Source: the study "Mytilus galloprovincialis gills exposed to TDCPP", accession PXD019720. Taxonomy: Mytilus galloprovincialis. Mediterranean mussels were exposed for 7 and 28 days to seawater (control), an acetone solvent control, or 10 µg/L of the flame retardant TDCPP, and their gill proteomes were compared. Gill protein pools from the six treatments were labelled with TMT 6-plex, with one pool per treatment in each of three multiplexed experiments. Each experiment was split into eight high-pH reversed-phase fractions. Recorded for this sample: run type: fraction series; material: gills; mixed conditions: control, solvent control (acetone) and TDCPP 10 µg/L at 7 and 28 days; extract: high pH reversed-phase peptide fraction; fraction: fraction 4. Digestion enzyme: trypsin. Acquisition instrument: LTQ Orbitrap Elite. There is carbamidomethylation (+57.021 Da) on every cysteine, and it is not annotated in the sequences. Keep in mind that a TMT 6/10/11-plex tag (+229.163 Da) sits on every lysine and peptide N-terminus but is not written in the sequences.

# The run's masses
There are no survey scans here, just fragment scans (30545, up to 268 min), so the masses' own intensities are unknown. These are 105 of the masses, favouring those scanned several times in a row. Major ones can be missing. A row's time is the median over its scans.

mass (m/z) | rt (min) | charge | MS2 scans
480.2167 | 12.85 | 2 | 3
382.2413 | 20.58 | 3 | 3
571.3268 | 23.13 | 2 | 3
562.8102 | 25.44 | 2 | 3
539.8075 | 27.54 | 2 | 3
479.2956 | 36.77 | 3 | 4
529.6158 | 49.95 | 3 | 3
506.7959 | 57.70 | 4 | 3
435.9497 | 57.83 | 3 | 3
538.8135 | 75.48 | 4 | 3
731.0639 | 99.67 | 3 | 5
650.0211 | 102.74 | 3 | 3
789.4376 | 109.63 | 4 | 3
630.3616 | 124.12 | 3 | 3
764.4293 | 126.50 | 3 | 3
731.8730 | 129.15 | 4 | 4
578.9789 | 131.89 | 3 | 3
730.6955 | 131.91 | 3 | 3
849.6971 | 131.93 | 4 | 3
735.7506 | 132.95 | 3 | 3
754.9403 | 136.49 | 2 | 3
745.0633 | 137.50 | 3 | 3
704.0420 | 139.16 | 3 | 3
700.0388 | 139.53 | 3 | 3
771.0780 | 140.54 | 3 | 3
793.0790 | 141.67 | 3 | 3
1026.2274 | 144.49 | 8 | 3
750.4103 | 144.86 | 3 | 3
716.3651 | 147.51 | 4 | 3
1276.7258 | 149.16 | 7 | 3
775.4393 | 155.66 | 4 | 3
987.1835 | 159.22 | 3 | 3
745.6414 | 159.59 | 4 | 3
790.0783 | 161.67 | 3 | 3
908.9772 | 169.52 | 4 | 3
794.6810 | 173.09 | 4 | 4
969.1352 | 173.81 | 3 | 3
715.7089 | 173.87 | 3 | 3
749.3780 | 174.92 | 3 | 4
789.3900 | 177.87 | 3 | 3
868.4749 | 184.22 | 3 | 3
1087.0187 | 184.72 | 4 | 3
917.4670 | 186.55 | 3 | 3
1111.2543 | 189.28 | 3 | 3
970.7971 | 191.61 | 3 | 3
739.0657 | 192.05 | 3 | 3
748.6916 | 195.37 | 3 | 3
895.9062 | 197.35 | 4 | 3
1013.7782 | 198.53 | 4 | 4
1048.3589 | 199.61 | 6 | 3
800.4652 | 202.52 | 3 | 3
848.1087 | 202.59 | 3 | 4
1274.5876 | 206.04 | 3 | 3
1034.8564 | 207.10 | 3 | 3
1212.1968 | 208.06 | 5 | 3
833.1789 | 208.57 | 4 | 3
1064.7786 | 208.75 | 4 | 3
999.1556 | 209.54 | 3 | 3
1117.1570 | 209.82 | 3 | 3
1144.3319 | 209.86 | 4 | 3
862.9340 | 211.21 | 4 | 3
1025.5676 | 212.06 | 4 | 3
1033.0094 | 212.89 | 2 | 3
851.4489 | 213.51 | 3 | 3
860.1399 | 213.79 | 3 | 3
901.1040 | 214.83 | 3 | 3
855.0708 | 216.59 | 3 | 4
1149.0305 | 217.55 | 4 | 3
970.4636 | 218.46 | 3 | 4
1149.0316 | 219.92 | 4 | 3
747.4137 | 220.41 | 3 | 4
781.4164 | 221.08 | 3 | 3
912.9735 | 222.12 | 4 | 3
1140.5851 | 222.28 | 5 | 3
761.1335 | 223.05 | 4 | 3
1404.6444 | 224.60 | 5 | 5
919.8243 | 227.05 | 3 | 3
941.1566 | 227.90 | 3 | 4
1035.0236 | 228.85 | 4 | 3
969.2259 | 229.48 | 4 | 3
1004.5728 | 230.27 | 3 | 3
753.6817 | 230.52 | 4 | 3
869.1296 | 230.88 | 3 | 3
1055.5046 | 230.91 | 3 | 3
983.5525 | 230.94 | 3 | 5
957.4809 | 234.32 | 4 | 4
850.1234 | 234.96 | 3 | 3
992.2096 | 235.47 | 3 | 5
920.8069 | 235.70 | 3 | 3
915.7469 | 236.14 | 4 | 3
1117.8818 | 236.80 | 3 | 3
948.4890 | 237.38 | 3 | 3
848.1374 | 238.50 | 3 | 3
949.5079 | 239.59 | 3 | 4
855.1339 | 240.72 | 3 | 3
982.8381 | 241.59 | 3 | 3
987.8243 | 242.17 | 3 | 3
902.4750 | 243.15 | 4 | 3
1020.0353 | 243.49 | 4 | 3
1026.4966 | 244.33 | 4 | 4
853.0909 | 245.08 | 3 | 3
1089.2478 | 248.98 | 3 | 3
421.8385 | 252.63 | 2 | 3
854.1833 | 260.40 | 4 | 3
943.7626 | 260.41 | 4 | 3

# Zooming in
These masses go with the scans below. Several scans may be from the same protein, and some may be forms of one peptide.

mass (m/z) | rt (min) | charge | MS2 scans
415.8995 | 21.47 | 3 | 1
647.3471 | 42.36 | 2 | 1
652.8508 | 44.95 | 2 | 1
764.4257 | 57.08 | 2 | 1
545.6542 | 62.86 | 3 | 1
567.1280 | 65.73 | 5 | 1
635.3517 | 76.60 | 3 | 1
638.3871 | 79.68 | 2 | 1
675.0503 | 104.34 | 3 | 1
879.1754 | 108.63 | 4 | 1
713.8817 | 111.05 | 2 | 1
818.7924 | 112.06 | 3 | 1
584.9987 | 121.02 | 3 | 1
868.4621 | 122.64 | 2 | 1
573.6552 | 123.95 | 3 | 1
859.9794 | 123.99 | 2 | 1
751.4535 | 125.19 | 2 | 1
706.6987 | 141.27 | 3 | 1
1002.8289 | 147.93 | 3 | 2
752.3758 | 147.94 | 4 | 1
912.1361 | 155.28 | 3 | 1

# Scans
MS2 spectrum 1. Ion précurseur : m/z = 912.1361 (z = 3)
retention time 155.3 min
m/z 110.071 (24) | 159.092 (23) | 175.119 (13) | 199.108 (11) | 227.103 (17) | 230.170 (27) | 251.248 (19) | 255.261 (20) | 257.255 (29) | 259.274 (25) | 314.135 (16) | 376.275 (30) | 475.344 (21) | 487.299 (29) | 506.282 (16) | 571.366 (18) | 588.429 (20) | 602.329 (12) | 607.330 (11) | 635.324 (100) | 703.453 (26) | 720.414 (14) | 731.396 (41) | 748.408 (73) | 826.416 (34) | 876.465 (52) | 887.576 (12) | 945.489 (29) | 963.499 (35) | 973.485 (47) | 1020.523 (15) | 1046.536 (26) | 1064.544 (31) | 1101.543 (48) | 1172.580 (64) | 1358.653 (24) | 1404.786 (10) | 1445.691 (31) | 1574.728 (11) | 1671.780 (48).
Fragment matches: y1 +K 376.275, y2 +V 475.344, y3 +I 588.429, y4 +D 703.453, y6 +AL 887.576, b3 +VLE 571.366, b4 +C 731.396, Imm-H 110.071, tag ion 230.170
Best hit: VLECHGFVCASDQDALDIVK
Probability: 0.90
Source protein: PID domain-containing protein (MGAL_10B082430, A0A8B6CF89)
Another precursor seems to contribute: FEEIQSTPESWAQFSHDNVVR [z=3] - y1 175.119, y4 487.299, b2 506.282, y5 602.329, b3 635.324, b4 748.408, y7 826.416, b5 876.465, b6 963.499, y8 973.485, b7 1064.544, y9 1101.543, y10 1172.580, y11 1358.653, y12 1445.691, y13 1574.728, y14 1671.780

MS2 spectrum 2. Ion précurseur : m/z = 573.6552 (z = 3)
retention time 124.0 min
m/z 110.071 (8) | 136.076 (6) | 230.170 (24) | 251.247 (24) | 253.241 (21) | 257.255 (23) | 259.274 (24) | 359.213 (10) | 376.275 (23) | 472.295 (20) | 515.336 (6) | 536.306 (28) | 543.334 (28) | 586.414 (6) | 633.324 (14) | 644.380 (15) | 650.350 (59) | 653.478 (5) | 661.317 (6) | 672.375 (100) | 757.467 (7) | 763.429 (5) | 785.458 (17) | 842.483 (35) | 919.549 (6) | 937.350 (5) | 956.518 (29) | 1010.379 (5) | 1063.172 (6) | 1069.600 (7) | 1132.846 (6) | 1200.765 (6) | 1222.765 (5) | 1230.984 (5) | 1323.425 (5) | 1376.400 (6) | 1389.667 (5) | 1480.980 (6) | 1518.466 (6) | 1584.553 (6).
Fragment matches: y1 +K 376.275, y2 +C 536.306, y3 +N 650.350, y4 +I 763.429, b1 +E 359.213, b2 +L 472.295, b3 +A 543.334, b4 +E 672.375, b5 +I 785.458, b6 +G 842.483, b7 +N 956.518, b8 +I 1069.600, y3-NH3 633.324, a3 515.336, a4 644.380, a5 757.467, tag ion 230.170
Best hit: ELAEIGNINCK
Probability: 0.99
Source protein: Formimidoyltransferase-cyclodeaminase (MGAL_10B006279, A0A8B6BG81)

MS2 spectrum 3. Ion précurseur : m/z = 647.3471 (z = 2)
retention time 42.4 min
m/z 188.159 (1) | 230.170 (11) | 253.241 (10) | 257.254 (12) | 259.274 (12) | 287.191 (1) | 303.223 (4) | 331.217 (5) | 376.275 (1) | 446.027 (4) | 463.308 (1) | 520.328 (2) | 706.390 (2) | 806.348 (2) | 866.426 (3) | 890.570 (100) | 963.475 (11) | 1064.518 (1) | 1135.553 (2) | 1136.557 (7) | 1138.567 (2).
Fragment matches: y1 +K 376.275, y2 +S 463.308, y3 +G 520.328, y5 +GE 706.390, y6 +C 866.426, y7 +P 963.475, b1 +T 331.217, a1 303.223, tag ion 230.170
Best hit: TPCGEGSK
Probability: 0.99
Source protein: Small ribosomal subunit protein uS10 (MGAL_10B003180, A0A8B6BRL7)

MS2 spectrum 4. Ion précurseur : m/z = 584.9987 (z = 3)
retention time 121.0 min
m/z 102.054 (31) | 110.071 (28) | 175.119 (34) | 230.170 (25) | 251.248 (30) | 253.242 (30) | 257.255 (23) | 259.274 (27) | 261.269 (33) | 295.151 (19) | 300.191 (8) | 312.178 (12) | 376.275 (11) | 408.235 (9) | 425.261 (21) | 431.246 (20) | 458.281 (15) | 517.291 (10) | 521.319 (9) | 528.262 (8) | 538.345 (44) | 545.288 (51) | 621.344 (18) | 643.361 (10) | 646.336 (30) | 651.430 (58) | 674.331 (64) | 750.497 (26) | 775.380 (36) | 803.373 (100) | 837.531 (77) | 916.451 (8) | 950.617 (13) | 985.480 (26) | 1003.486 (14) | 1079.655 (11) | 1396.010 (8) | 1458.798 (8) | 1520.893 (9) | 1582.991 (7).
Fragment matches: y1 +R 175.119, y2 +H 312.178, y3 +L 425.261, y4 +L 538.345, y5 +I 651.430, y6 +V 750.497, y7 +S 837.531, y8 +I 950.617, y9 +E 1079.655, b2 +SN 431.246, b3 +N 545.288, b4 +E 674.331, b5 +E 803.373, b6 +I 916.451, b7 +S 1003.486, y2-NH3 295.151, y3-NH3 408.235, y4-NH3 521.319, b3-NH3 528.262, b7-H2O 985.480, a3 517.291, a4 646.336, a5 775.380, internal-ISV 300.191, Imm-E 102.054, Imm-H 110.071, tag ion 230.170
Best hit: SNNEEISVILLHR
Probability: 0.99
Source protein: PDZ domain-containing protein (MGAL_10B048500, A0A8B6EFB2)

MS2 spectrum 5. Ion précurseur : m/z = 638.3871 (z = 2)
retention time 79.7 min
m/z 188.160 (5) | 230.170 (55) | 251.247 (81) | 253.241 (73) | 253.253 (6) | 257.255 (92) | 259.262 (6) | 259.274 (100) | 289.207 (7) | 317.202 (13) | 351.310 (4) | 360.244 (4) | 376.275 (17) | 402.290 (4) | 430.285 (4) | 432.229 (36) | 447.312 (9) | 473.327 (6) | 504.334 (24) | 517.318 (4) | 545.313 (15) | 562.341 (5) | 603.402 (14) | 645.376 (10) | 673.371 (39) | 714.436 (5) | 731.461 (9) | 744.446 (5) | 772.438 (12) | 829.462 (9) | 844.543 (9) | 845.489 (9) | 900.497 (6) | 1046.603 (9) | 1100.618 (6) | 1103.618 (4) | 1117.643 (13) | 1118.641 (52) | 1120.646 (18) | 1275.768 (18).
Fragment matches: y1 +K 376.275, y2 +A 447.312, y3 +G 504.334, y4 +V 603.402, y5 +Q 731.461, y6 +L 844.543, b1 +S 317.202, b2 +D 432.229, b3 +L 545.313, b4 +Q 673.371, b5 +V 772.438, b6 +G 829.462, b7 +A 900.497, y2-NH3 430.285, y5-NH3 714.436, a1 289.207, a3 517.318, a4 645.376, a5 744.446, precursor 1275.768, tag ion 230.170
Best hit: SDLQVGAK
Probability: 0.99
Source protein: Formimidoyltransferase-cyclodeaminase (MGAL_10B006279, A0A8B6BG81)

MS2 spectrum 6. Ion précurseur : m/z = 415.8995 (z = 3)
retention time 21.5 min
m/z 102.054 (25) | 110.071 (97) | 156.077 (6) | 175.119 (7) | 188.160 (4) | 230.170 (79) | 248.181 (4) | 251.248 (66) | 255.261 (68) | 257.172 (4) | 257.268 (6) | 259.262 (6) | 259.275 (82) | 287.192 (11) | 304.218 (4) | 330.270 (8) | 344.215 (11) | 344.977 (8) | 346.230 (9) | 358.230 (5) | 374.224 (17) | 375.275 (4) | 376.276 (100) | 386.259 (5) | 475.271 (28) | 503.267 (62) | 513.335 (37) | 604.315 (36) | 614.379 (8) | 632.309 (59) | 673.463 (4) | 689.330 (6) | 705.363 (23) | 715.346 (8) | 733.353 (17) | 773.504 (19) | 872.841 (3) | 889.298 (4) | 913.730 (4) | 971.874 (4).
Fragment matches: y1 +K 376.276, y2 +H 513.335, y2++ 257.172, y3 +T 614.379, b1 +G 287.192, b2 +S 374.224, b3 +E 503.267, b4 +E 632.309, b5 +T 733.353, b5-H2O 715.346, a2 346.230, a3 475.271, a4 604.315, a5 705.363, Imm-E 102.054, Imm-H 110.071, tag ion 230.170
Best hit: GSEETHK
Probability: 0.99
Source protein: LIM zinc-binding domain-containing protein (MGAL_10B024771, A0A8B6G3C6)

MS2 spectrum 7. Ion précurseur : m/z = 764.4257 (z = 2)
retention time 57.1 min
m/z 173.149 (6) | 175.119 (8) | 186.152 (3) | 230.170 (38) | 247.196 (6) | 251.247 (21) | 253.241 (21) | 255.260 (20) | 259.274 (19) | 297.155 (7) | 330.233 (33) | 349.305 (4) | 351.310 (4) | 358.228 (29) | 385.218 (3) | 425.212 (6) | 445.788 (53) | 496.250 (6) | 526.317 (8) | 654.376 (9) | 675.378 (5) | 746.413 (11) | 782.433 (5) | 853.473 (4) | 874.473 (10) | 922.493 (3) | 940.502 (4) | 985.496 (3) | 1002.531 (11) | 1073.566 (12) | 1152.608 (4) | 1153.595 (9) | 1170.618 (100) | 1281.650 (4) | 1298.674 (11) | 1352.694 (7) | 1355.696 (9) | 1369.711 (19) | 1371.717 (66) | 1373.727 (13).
Fragment matches: y1 +R 175.119, y6 675.378, y7 +A 746.413, y8 +Q 874.473, y9 +Q 1002.531, y10 +A 1073.566, y11 +P 1170.618, b1 +Q 358.228, b3 +PA 526.317, b4 +Q 654.376, b5 +Q 782.433, b6 +A 853.473, b7 +S 940.502, y3-NH3 385.218, y9-NH3 985.496, y11-H2O 1152.608, y11-NH3 1153.595, b7-H2O 922.493, a1 330.233, internal-PAQ 297.155, internal-PAQQ 425.212, internal-PAQQA 496.250, tag ion 230.170
Best hit: QPAQQASVSNIR
Probability: 0.99
Source protein: Chromatin target of PRMT1 protein C-terminal domain-containing protein (AM593_05194, A0A3L5TT21)

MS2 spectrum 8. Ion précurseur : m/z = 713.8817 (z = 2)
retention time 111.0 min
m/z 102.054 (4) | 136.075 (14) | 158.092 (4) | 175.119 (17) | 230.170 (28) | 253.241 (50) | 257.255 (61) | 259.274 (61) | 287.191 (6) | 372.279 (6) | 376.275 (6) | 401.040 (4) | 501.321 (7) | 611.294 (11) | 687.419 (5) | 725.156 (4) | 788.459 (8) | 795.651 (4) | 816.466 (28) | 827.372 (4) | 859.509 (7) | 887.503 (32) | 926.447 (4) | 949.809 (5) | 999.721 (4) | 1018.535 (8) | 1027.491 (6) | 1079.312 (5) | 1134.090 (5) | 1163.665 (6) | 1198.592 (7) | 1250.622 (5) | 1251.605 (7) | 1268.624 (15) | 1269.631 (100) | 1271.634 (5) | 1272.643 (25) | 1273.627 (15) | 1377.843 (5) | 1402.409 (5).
Fragment matches: y1 +R 175.119, y5 611.294, y7 +SE 827.372, y8 +V 926.447, y9 +T 1027.491, b1 +G 287.191, b3 +LT 501.321, b5 +VS 687.419, b6 +E 816.466, b7 +A 887.503, b8 +M 1018.535, y1-NH3 158.092, a2 372.279, a7 859.509, Imm-E 102.054, Imm-Y 136.075, tag ion 230.170
Best hit: GLTVSEAMYAR
Probability: 0.99
Source protein: Myosin I (MGAL_10B026150, A0A8B6BZN5)

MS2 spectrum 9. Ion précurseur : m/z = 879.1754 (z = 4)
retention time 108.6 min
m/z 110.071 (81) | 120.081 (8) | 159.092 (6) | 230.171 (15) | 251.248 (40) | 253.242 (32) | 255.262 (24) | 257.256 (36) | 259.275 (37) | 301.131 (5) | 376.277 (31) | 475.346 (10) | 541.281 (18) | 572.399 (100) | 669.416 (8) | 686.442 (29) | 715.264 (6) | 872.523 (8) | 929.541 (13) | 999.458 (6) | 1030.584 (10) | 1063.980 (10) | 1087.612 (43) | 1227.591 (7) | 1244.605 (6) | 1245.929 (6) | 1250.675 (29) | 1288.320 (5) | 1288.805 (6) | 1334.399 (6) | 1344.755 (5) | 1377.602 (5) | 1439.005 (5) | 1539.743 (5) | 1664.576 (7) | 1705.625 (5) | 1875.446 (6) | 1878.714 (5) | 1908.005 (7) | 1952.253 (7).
Fragment matches: y1 +K 376.277, y2 +V 475.346, y3 +P 572.399, y4 +N 686.442, y5 +W 872.523, y6 +G 929.541, y7 +T 1030.584, y8 +G 1087.612, y9 +Y 1250.675, b9 1244.605, b16++ 999.458, b17++ +E 1063.980, y4-NH3 669.416, b9-NH3 1227.591, internal-HY 301.131, Imm-H 110.071, Imm-F 120.081, Imm-W 159.092, tag ion 230.171
Best hit: EQGRGEEQTYGTGFNNEHYGTGWNPVK
Probability: 0.90
Source protein: Formimidoyltransferase-cyclodeaminase (MGAL_10B006279, A0A8B6BG81)

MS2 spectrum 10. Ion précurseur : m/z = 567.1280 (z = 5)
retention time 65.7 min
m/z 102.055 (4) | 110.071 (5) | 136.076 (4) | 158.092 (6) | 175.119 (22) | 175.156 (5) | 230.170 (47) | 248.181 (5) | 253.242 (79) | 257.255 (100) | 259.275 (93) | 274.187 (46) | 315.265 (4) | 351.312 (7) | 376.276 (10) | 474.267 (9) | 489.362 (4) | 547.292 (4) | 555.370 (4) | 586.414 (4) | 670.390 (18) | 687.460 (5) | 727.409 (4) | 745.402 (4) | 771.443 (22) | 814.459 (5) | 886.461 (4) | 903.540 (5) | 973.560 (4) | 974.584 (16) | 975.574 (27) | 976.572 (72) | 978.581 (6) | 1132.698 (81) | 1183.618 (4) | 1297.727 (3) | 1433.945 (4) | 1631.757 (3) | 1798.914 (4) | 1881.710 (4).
Fragment matches: y1 +R 175.119, y2 +V 274.187, y4 +AE 474.267, y6 +PV 670.390, y7 +T 771.443, y8 +D 886.461, y13++ 978.581, b4 973.560, y1-NH3 158.092, Imm-E 102.055, tag ion 230.170
Best hit: ECKPKEEKDTPVAEVR
Probability: 0.99
Source protein: Tubulin polymerization-promoting protein family member 3 (MGAL_10B089921, A0A8B6H364)

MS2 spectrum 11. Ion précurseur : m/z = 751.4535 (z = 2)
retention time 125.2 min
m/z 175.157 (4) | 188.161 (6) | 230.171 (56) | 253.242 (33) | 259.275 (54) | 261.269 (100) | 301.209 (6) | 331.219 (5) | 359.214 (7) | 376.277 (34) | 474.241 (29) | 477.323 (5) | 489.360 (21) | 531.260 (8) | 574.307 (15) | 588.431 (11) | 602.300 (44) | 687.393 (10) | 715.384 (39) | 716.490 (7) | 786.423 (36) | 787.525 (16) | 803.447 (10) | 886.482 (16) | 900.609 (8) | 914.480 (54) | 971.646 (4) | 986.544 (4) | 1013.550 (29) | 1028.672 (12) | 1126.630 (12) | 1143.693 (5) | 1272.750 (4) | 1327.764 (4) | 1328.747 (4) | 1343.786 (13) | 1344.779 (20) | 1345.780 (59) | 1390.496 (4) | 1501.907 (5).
Fragment matches: y1 +K 376.277, y2 +L 489.360, y3 +V 588.431, y4 +Q 716.490, y5 +A 787.525, y6 +I 900.609, y7 +A 971.646, y8 +G 1028.672, y9 +D 1143.693, b1 +E 359.214, b2 +D 474.241, b3 +G 531.260, b4 +A 602.300, b5 +I 715.384, b6 +A 786.423, b7 +Q 914.480, b8 +V 1013.550, b9 +L 1126.630, a1 331.219, a4 574.307, a5 687.393, a7 886.482, precursor 1501.907, tag ion 230.171
Best hit: EDGAIAQVLK
Probability: 0.99
Source protein: Neuronal alpha-2 acetylcholine receptor subunit (AM593_02449, A0A3R5Q3C2)

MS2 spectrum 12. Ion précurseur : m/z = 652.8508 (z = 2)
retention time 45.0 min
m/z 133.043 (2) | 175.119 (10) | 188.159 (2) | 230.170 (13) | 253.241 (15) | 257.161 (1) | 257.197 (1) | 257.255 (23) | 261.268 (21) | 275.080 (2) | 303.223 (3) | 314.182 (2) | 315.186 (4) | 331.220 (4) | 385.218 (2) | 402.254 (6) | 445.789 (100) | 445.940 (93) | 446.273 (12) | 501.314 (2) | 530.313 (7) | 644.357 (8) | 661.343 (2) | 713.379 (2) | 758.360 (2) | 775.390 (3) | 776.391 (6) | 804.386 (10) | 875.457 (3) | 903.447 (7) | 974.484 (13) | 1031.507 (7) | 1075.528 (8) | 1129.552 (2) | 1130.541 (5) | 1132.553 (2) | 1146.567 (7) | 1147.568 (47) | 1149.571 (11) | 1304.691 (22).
Fragment matches: y1 +R 175.119, y5 501.314, y6 +C 661.343, y7 +N 775.390, b1 +T 331.220, b2 +A 402.254, b3 +Q 530.313, b4 +N 644.357, b5 +C 804.386, b6 +V 903.447, b7 +A 974.484, b8 +G 1031.507, y2-NH3 257.161, y3-NH3 314.182, y4-NH3 385.218, y7-NH3 758.360, a1 303.223, a5 776.391, a6 875.457, precursor 1304.691, Imm-C(cam) 133.043, tag ion 230.170
Best hit: TAQNCVAGVR
Probability: 0.99
Source protein: SH3 domain-containing protein (MGAL_10B073607, A0A8B6HA24)

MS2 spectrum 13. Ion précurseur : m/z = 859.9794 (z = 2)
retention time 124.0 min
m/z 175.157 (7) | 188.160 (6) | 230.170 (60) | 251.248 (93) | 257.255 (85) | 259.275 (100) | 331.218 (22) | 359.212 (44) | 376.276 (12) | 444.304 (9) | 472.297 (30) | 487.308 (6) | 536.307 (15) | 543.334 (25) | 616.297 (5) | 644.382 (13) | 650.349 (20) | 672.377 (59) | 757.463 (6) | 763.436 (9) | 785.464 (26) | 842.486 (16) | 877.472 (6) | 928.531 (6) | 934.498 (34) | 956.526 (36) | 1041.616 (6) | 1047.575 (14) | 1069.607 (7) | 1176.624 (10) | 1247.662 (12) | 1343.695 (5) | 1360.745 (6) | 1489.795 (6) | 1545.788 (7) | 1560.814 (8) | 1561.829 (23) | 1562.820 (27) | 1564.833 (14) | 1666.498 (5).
The same neutral mass as scan 2, at another charge and at about the same time. The peaks in common include that scan's b5, b6, b7, b8, y1, y2, y3 and y4.
Fragment matches: y1 +K 376.276, y2 +C 536.307, y3 +N 650.349, y4 +I 763.436, y5 +N 877.472, y6 +G 934.498, y7 +I 1047.575, y8 +E 1176.624, y9 +A 1247.662, y10 +L 1360.745, b1 +E 359.212, b2 +L 472.297, b3 +A 543.334, b4 +E 672.377, b5 +I 785.464, b6 +G 842.486, b7 +N 956.526, b8 +I 1069.607, a1 331.218, a2 444.304, a4 644.382, a5 757.463, a7 928.531, a8 1041.616, tag ion 230.170
Best hit: ELAEIGNINCK
Probability: 0.99
Source protein: Formimidoyltransferase-cyclodeaminase (MGAL_10B006279, A0A8B6BG81)

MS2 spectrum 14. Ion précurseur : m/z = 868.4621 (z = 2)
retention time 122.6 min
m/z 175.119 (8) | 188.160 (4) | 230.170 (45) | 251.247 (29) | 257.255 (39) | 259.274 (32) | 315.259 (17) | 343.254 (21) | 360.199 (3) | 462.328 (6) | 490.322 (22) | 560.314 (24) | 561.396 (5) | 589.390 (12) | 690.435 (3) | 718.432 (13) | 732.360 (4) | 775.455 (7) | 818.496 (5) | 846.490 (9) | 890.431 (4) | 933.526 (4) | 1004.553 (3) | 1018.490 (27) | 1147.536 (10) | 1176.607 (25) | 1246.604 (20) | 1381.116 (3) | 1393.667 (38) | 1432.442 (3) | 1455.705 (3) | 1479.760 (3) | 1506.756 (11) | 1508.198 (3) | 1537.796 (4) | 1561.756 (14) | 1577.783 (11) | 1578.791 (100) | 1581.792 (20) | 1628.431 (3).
Fragment matches: y1 +R 175.119, y3 +QG 360.199, y5 +VT 560.314, y7 +GD 732.360, y9 +SA 890.431, y11 +GA 1018.490, y12 +E 1147.536, y13 +V 1246.604, y14 +F 1393.667, b1 +L 343.254, b2 +F 490.322, b3 +V 589.390, b4 +E 718.432, b5 +G 775.455, b6 +A 846.490, b7 +S 933.526, b8 +A 1004.553, b10 +GD 1176.607, a1 315.259, a2 462.328, a3 561.396, a4 690.435, a6 818.496, tag ion 230.170
Best hit: LFVEGASAGDVTQGR
Probability: 0.99
Source protein: Calpain-5 (MGAL_10B035565, A0A8B6C5I5)

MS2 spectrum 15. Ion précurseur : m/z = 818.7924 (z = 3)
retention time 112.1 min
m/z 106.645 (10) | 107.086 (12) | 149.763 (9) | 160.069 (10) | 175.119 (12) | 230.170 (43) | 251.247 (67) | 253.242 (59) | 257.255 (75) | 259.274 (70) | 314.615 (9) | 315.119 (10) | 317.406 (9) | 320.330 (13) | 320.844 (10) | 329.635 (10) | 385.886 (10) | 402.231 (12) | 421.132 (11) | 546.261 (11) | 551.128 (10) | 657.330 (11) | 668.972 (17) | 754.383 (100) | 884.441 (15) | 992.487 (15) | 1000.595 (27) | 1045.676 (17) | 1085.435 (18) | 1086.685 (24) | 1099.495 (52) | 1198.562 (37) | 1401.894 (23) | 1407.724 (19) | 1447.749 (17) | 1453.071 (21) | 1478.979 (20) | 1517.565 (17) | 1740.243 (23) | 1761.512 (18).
Fragment matches: y1 +R 175.119, y5 657.330, y6 +P 754.383, y9 +SEE 1099.495, y10 +V 1198.562, b6 1086.685, tag ion 230.170
Best hit: VKEVTAAVVSEEPPQEQR
Probability: 0.90
Source protein: Uncharacterized protein (MGAL_10B005827, A0A8B6F6R8)

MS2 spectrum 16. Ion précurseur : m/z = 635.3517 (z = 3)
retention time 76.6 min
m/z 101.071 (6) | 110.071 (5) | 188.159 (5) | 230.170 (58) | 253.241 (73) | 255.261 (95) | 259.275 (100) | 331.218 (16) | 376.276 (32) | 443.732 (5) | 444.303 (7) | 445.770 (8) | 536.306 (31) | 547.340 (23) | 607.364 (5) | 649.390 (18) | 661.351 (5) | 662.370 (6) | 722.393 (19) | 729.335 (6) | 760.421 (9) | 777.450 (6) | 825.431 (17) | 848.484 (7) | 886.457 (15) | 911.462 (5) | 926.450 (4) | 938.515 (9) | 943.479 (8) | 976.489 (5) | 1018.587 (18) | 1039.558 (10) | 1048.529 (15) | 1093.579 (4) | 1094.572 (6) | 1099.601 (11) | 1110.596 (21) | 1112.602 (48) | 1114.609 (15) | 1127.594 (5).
Fragment matches: y1 +K 376.276, y2 +C 536.306, y3 +I 649.390, y4 +Q 777.450, y5 +A 848.484, y7 +GL 1018.587, b5 886.457, b5++ 443.732, b6 +G 943.479, b8 +LA 1127.594, y4-NH3 760.421, b6-NH3 926.450, a8 1099.601, Imm-Q 101.071, tag ion 230.170
Best hit: RQQEN[+0.9840]GLAQICK
Probability: 0.95
Source protein: Death domain-containing protein (MGAL_10B058977, A0A8B6G482)

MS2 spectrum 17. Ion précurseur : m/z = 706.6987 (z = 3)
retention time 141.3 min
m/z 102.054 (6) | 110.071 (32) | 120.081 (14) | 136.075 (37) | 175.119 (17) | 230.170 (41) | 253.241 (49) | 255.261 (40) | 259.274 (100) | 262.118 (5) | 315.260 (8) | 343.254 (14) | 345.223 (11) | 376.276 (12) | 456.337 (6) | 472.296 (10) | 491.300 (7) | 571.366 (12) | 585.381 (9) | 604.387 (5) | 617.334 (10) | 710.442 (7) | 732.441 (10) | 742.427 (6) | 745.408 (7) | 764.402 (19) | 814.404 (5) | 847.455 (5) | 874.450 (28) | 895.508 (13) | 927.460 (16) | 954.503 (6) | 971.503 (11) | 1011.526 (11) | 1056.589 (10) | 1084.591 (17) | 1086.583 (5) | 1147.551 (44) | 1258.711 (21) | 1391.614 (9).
Fragment matches: y1 +R 175.119, y5 617.334, y6 +F 764.402, y7 +Y 927.460, y9 +GY 1147.551, y11 +ED 1391.614, b1 +L 343.254, b2 +L 456.337, b3 +D 571.366, b4-NH3 710.442, b6-NH3 954.503, b7-NH3 1011.526, a1 315.260, Imm-E 102.054, Imm-F 120.081, Imm-Y 136.075, tag ion 230.170
Best hit: LLDREDGYYFNNLTR
Probability: 0.99
Source protein: SH3 domain-containing protein (MGAL_10B073607, A0A8B6HA24)

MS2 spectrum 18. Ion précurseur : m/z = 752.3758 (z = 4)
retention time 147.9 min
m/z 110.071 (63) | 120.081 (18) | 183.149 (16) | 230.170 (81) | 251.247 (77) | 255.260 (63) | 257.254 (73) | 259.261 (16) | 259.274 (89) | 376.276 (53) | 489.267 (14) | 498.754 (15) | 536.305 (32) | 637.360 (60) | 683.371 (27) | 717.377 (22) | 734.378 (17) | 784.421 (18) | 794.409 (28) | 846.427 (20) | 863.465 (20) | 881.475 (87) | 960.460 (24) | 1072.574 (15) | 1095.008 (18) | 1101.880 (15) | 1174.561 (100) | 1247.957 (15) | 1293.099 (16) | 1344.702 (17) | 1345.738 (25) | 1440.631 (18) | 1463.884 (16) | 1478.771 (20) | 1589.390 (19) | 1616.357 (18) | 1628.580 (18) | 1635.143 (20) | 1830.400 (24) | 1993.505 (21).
Fragment matches: y1 +K 376.276, y2 +C 536.305, y3 +F 683.371, y4 +T 784.421, y5 +P 881.475, b2 +QM 489.267, b4 +LD 717.377, b5 +E 846.427, b6 +N 960.460, b8 +VD 1174.561, y5-H2O 863.465, Imm-H 110.071, Imm-F 120.081, tag ion 230.170
Best hit: QMLDENVDHEYAPISGPPTFCK
Probability: 0.90
Source protein: Aspartate aminotransferase (MGAL_10B071831, A0A8B6G9A0)

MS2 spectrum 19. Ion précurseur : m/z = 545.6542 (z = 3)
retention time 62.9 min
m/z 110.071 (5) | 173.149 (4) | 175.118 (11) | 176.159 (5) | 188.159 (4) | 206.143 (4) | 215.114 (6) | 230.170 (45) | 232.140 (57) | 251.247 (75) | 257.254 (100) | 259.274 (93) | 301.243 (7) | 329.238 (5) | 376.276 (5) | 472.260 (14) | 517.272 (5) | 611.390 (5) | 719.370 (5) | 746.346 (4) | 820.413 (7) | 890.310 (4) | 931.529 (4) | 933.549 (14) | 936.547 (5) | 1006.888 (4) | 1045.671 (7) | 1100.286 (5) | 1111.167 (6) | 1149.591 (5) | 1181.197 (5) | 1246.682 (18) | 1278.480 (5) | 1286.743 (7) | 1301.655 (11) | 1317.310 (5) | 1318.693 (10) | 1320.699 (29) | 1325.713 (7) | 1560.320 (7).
Fragment matches: y1 +R 175.118, y2 +G 232.140, y5 +LGD 517.272, y7 +TT 719.370, y8 +T 820.413, b1 +V 329.238, y2-NH3 215.114, a1 301.243, tag ion 230.170
Best hit: VKETTTLGDGR
Probability: 0.99
Source protein: Death domain-containing protein (MGAL_10B058977, A0A8B6G482)

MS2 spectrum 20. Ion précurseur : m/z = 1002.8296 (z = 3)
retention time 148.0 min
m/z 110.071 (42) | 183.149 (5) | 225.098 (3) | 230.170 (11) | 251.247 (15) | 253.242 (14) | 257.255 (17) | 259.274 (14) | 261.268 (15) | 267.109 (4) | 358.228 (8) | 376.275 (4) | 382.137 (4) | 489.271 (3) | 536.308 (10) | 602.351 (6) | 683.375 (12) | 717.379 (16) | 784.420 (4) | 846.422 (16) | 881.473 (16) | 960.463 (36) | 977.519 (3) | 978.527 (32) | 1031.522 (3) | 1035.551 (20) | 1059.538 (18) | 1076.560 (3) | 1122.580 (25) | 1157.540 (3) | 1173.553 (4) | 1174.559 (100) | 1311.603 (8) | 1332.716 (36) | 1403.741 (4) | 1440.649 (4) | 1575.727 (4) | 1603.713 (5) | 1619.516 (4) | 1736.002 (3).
The same neutral mass as scan 18, at another charge and at about the same time. Recurring here: scan 18's b5, b6, b8, y1, y2, y3, y4 and y5.
Fragment matches: y1 +K 376.275, y2 +C 536.308, y3 +F 683.375, y4 +T 784.420, y5 +P 881.473, y6 +P 978.527, y7 +G 1035.551, y8 +S 1122.580, y10 +PI 1332.716, y11 +A 1403.741, b1 +Q 358.228, b2 +M 489.271, b3 +L 602.351, b4 +D 717.379, b5 +E 846.422, b6 +N 960.463, b7 +V 1059.538, b8 +D 1174.559, b10 +HE 1440.649, b11 +Y 1603.713, b8-NH3 1157.540, a11 1575.727, internal-HE 267.109, internal-DHE 382.137, Imm-H 110.071, tag ion 230.170
Best hit: QMLDENVDHEYAPISGPPTFCK
Probability: 0.99
Source protein: Aspartate aminotransferase (MGAL_10B071831, A0A8B6G9A0)

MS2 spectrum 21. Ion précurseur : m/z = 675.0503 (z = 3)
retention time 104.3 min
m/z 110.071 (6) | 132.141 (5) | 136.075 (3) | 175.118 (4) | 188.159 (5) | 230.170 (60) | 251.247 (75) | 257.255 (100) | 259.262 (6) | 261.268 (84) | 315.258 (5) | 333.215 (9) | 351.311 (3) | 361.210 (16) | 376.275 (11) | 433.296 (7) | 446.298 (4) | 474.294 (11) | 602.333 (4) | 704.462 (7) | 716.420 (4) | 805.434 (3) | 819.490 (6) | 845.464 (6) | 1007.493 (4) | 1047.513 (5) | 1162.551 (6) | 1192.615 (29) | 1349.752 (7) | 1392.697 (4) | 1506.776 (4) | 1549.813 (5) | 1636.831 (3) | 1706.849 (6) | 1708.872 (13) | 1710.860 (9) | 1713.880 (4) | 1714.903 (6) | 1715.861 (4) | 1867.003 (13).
Fragment matches: y1 +K 376.275, y2 +G 433.296, b1 +M 361.210, b2 +I 474.294, b4 +LE 716.420, b5 +E 845.464, b7 +SD 1047.513, b8 +D 1162.551, a1 333.215, a2 446.298, tag ion 230.170
Best hit: MILEESDDAKGK
Probability: 0.90
Source protein: SH3 domain-containing protein (MGAL_10B073607, A0A8B6HA24)

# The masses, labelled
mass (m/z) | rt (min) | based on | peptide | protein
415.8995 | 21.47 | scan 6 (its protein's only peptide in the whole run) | GSEETHK | LIM zinc-binding domain-containing protein (A0A8B6G3C6) (rests on one peptide)
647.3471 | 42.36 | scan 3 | TPCGEGSK | Small ribosomal subunit protein uS10 (A0A8B6BRL7)
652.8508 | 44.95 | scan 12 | TAQNCVAGVR | SH3 domain-containing protein (A0A8B6HA24)
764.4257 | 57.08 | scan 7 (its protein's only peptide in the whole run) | QPAQQASVSNIR | Chromatin target of PRMT1 protein C-terminal domain-containing protein (A0A3L5TT21) (rests on one peptide)
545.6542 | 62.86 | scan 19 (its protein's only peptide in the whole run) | VKETTTLGDGR | Death domain-containing protein (A0A8B6G482) (rests on one peptide)
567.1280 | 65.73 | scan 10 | ECKPKEEKDTPVAEVR | Tubulin polymerization-promoting protein family member 3 (A0A8B6H364)
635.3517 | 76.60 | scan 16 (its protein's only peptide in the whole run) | RQQEN[+0.9840]GLAQICK | Death domain-containing protein (A0A8B6G482) (rests on one peptide)
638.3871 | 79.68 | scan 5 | SDLQVGAK | Formimidoyltransferase-cyclodeaminase (A0A8B6BG81)
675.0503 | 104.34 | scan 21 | MILEESDDAKGK | SH3 domain-containing protein (A0A8B6HA24)
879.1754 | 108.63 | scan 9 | EQGRGEEQTYGTGFNNEHYGTGWNPVK | Formimidoyltransferase-cyclodeaminase (A0A8B6BG81)
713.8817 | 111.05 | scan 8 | GLTVSEAMYAR | Myosin I (A0A8B6BZN5)
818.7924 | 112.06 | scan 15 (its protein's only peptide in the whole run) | VKEVTAAVVSEEPPQEQR | Uncharacterized protein (A0A8B6F6R8) (rests on one peptide)
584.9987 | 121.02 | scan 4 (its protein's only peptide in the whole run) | SNNEEISVILLHR | PDZ domain-containing protein (A0A8B6EFB2) (rests on one peptide)
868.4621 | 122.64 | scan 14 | LFVEGASAGDVTQGR | Calpain-5 (A0A8B6C5I5)
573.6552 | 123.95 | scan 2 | ELAEIGNINCK | Formimidoyltransferase-cyclodeaminase (A0A8B6BG81)
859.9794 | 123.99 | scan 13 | ELAEIGNINCK | Formimidoyltransferase-cyclodeaminase (A0A8B6BG81)
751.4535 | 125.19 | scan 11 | EDGAIAQVLK | Neuronal alpha-2 acetylcholine receptor subunit (A0A3R5Q3C2)
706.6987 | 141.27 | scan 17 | LLDREDGYYFNNLTR | SH3 domain-containing protein (A0A8B6HA24)
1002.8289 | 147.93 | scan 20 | QMLDENVDHEYAPISGPPTFCK | Aspartate aminotransferase (A0A8B6G9A0)
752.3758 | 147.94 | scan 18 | QMLDENVDHEYAPISGPPTFCK | Aspartate aminotransferase (A0A8B6G9A0)
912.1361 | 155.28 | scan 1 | VLECHGFVCASDQDALDIVK | PID domain-containing protein (A0A8B6CF89)

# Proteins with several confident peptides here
- Scans 2, 5, 9 and 13: 3 peptides of Formimidoyltransferase-cyclodeaminase (MGAL_10B006279, A0A8B6BG81). These scans cover residues 205-231 and 506-524 of its 580 residues.
- Scans 12, 17 and 21: 3 peptides of SH3 domain-containing protein (MGAL_10B073607, A0A8B6HA24). These scans cover residues 209-218, 470-481 and 839-853 of its 916 residues.
- Scans 16 and 19: 2 peptides of Death domain-containing protein (MGAL_10B058977, A0A8B6G482). These scans cover residues 2-12 and 95-106 of its 125 residues.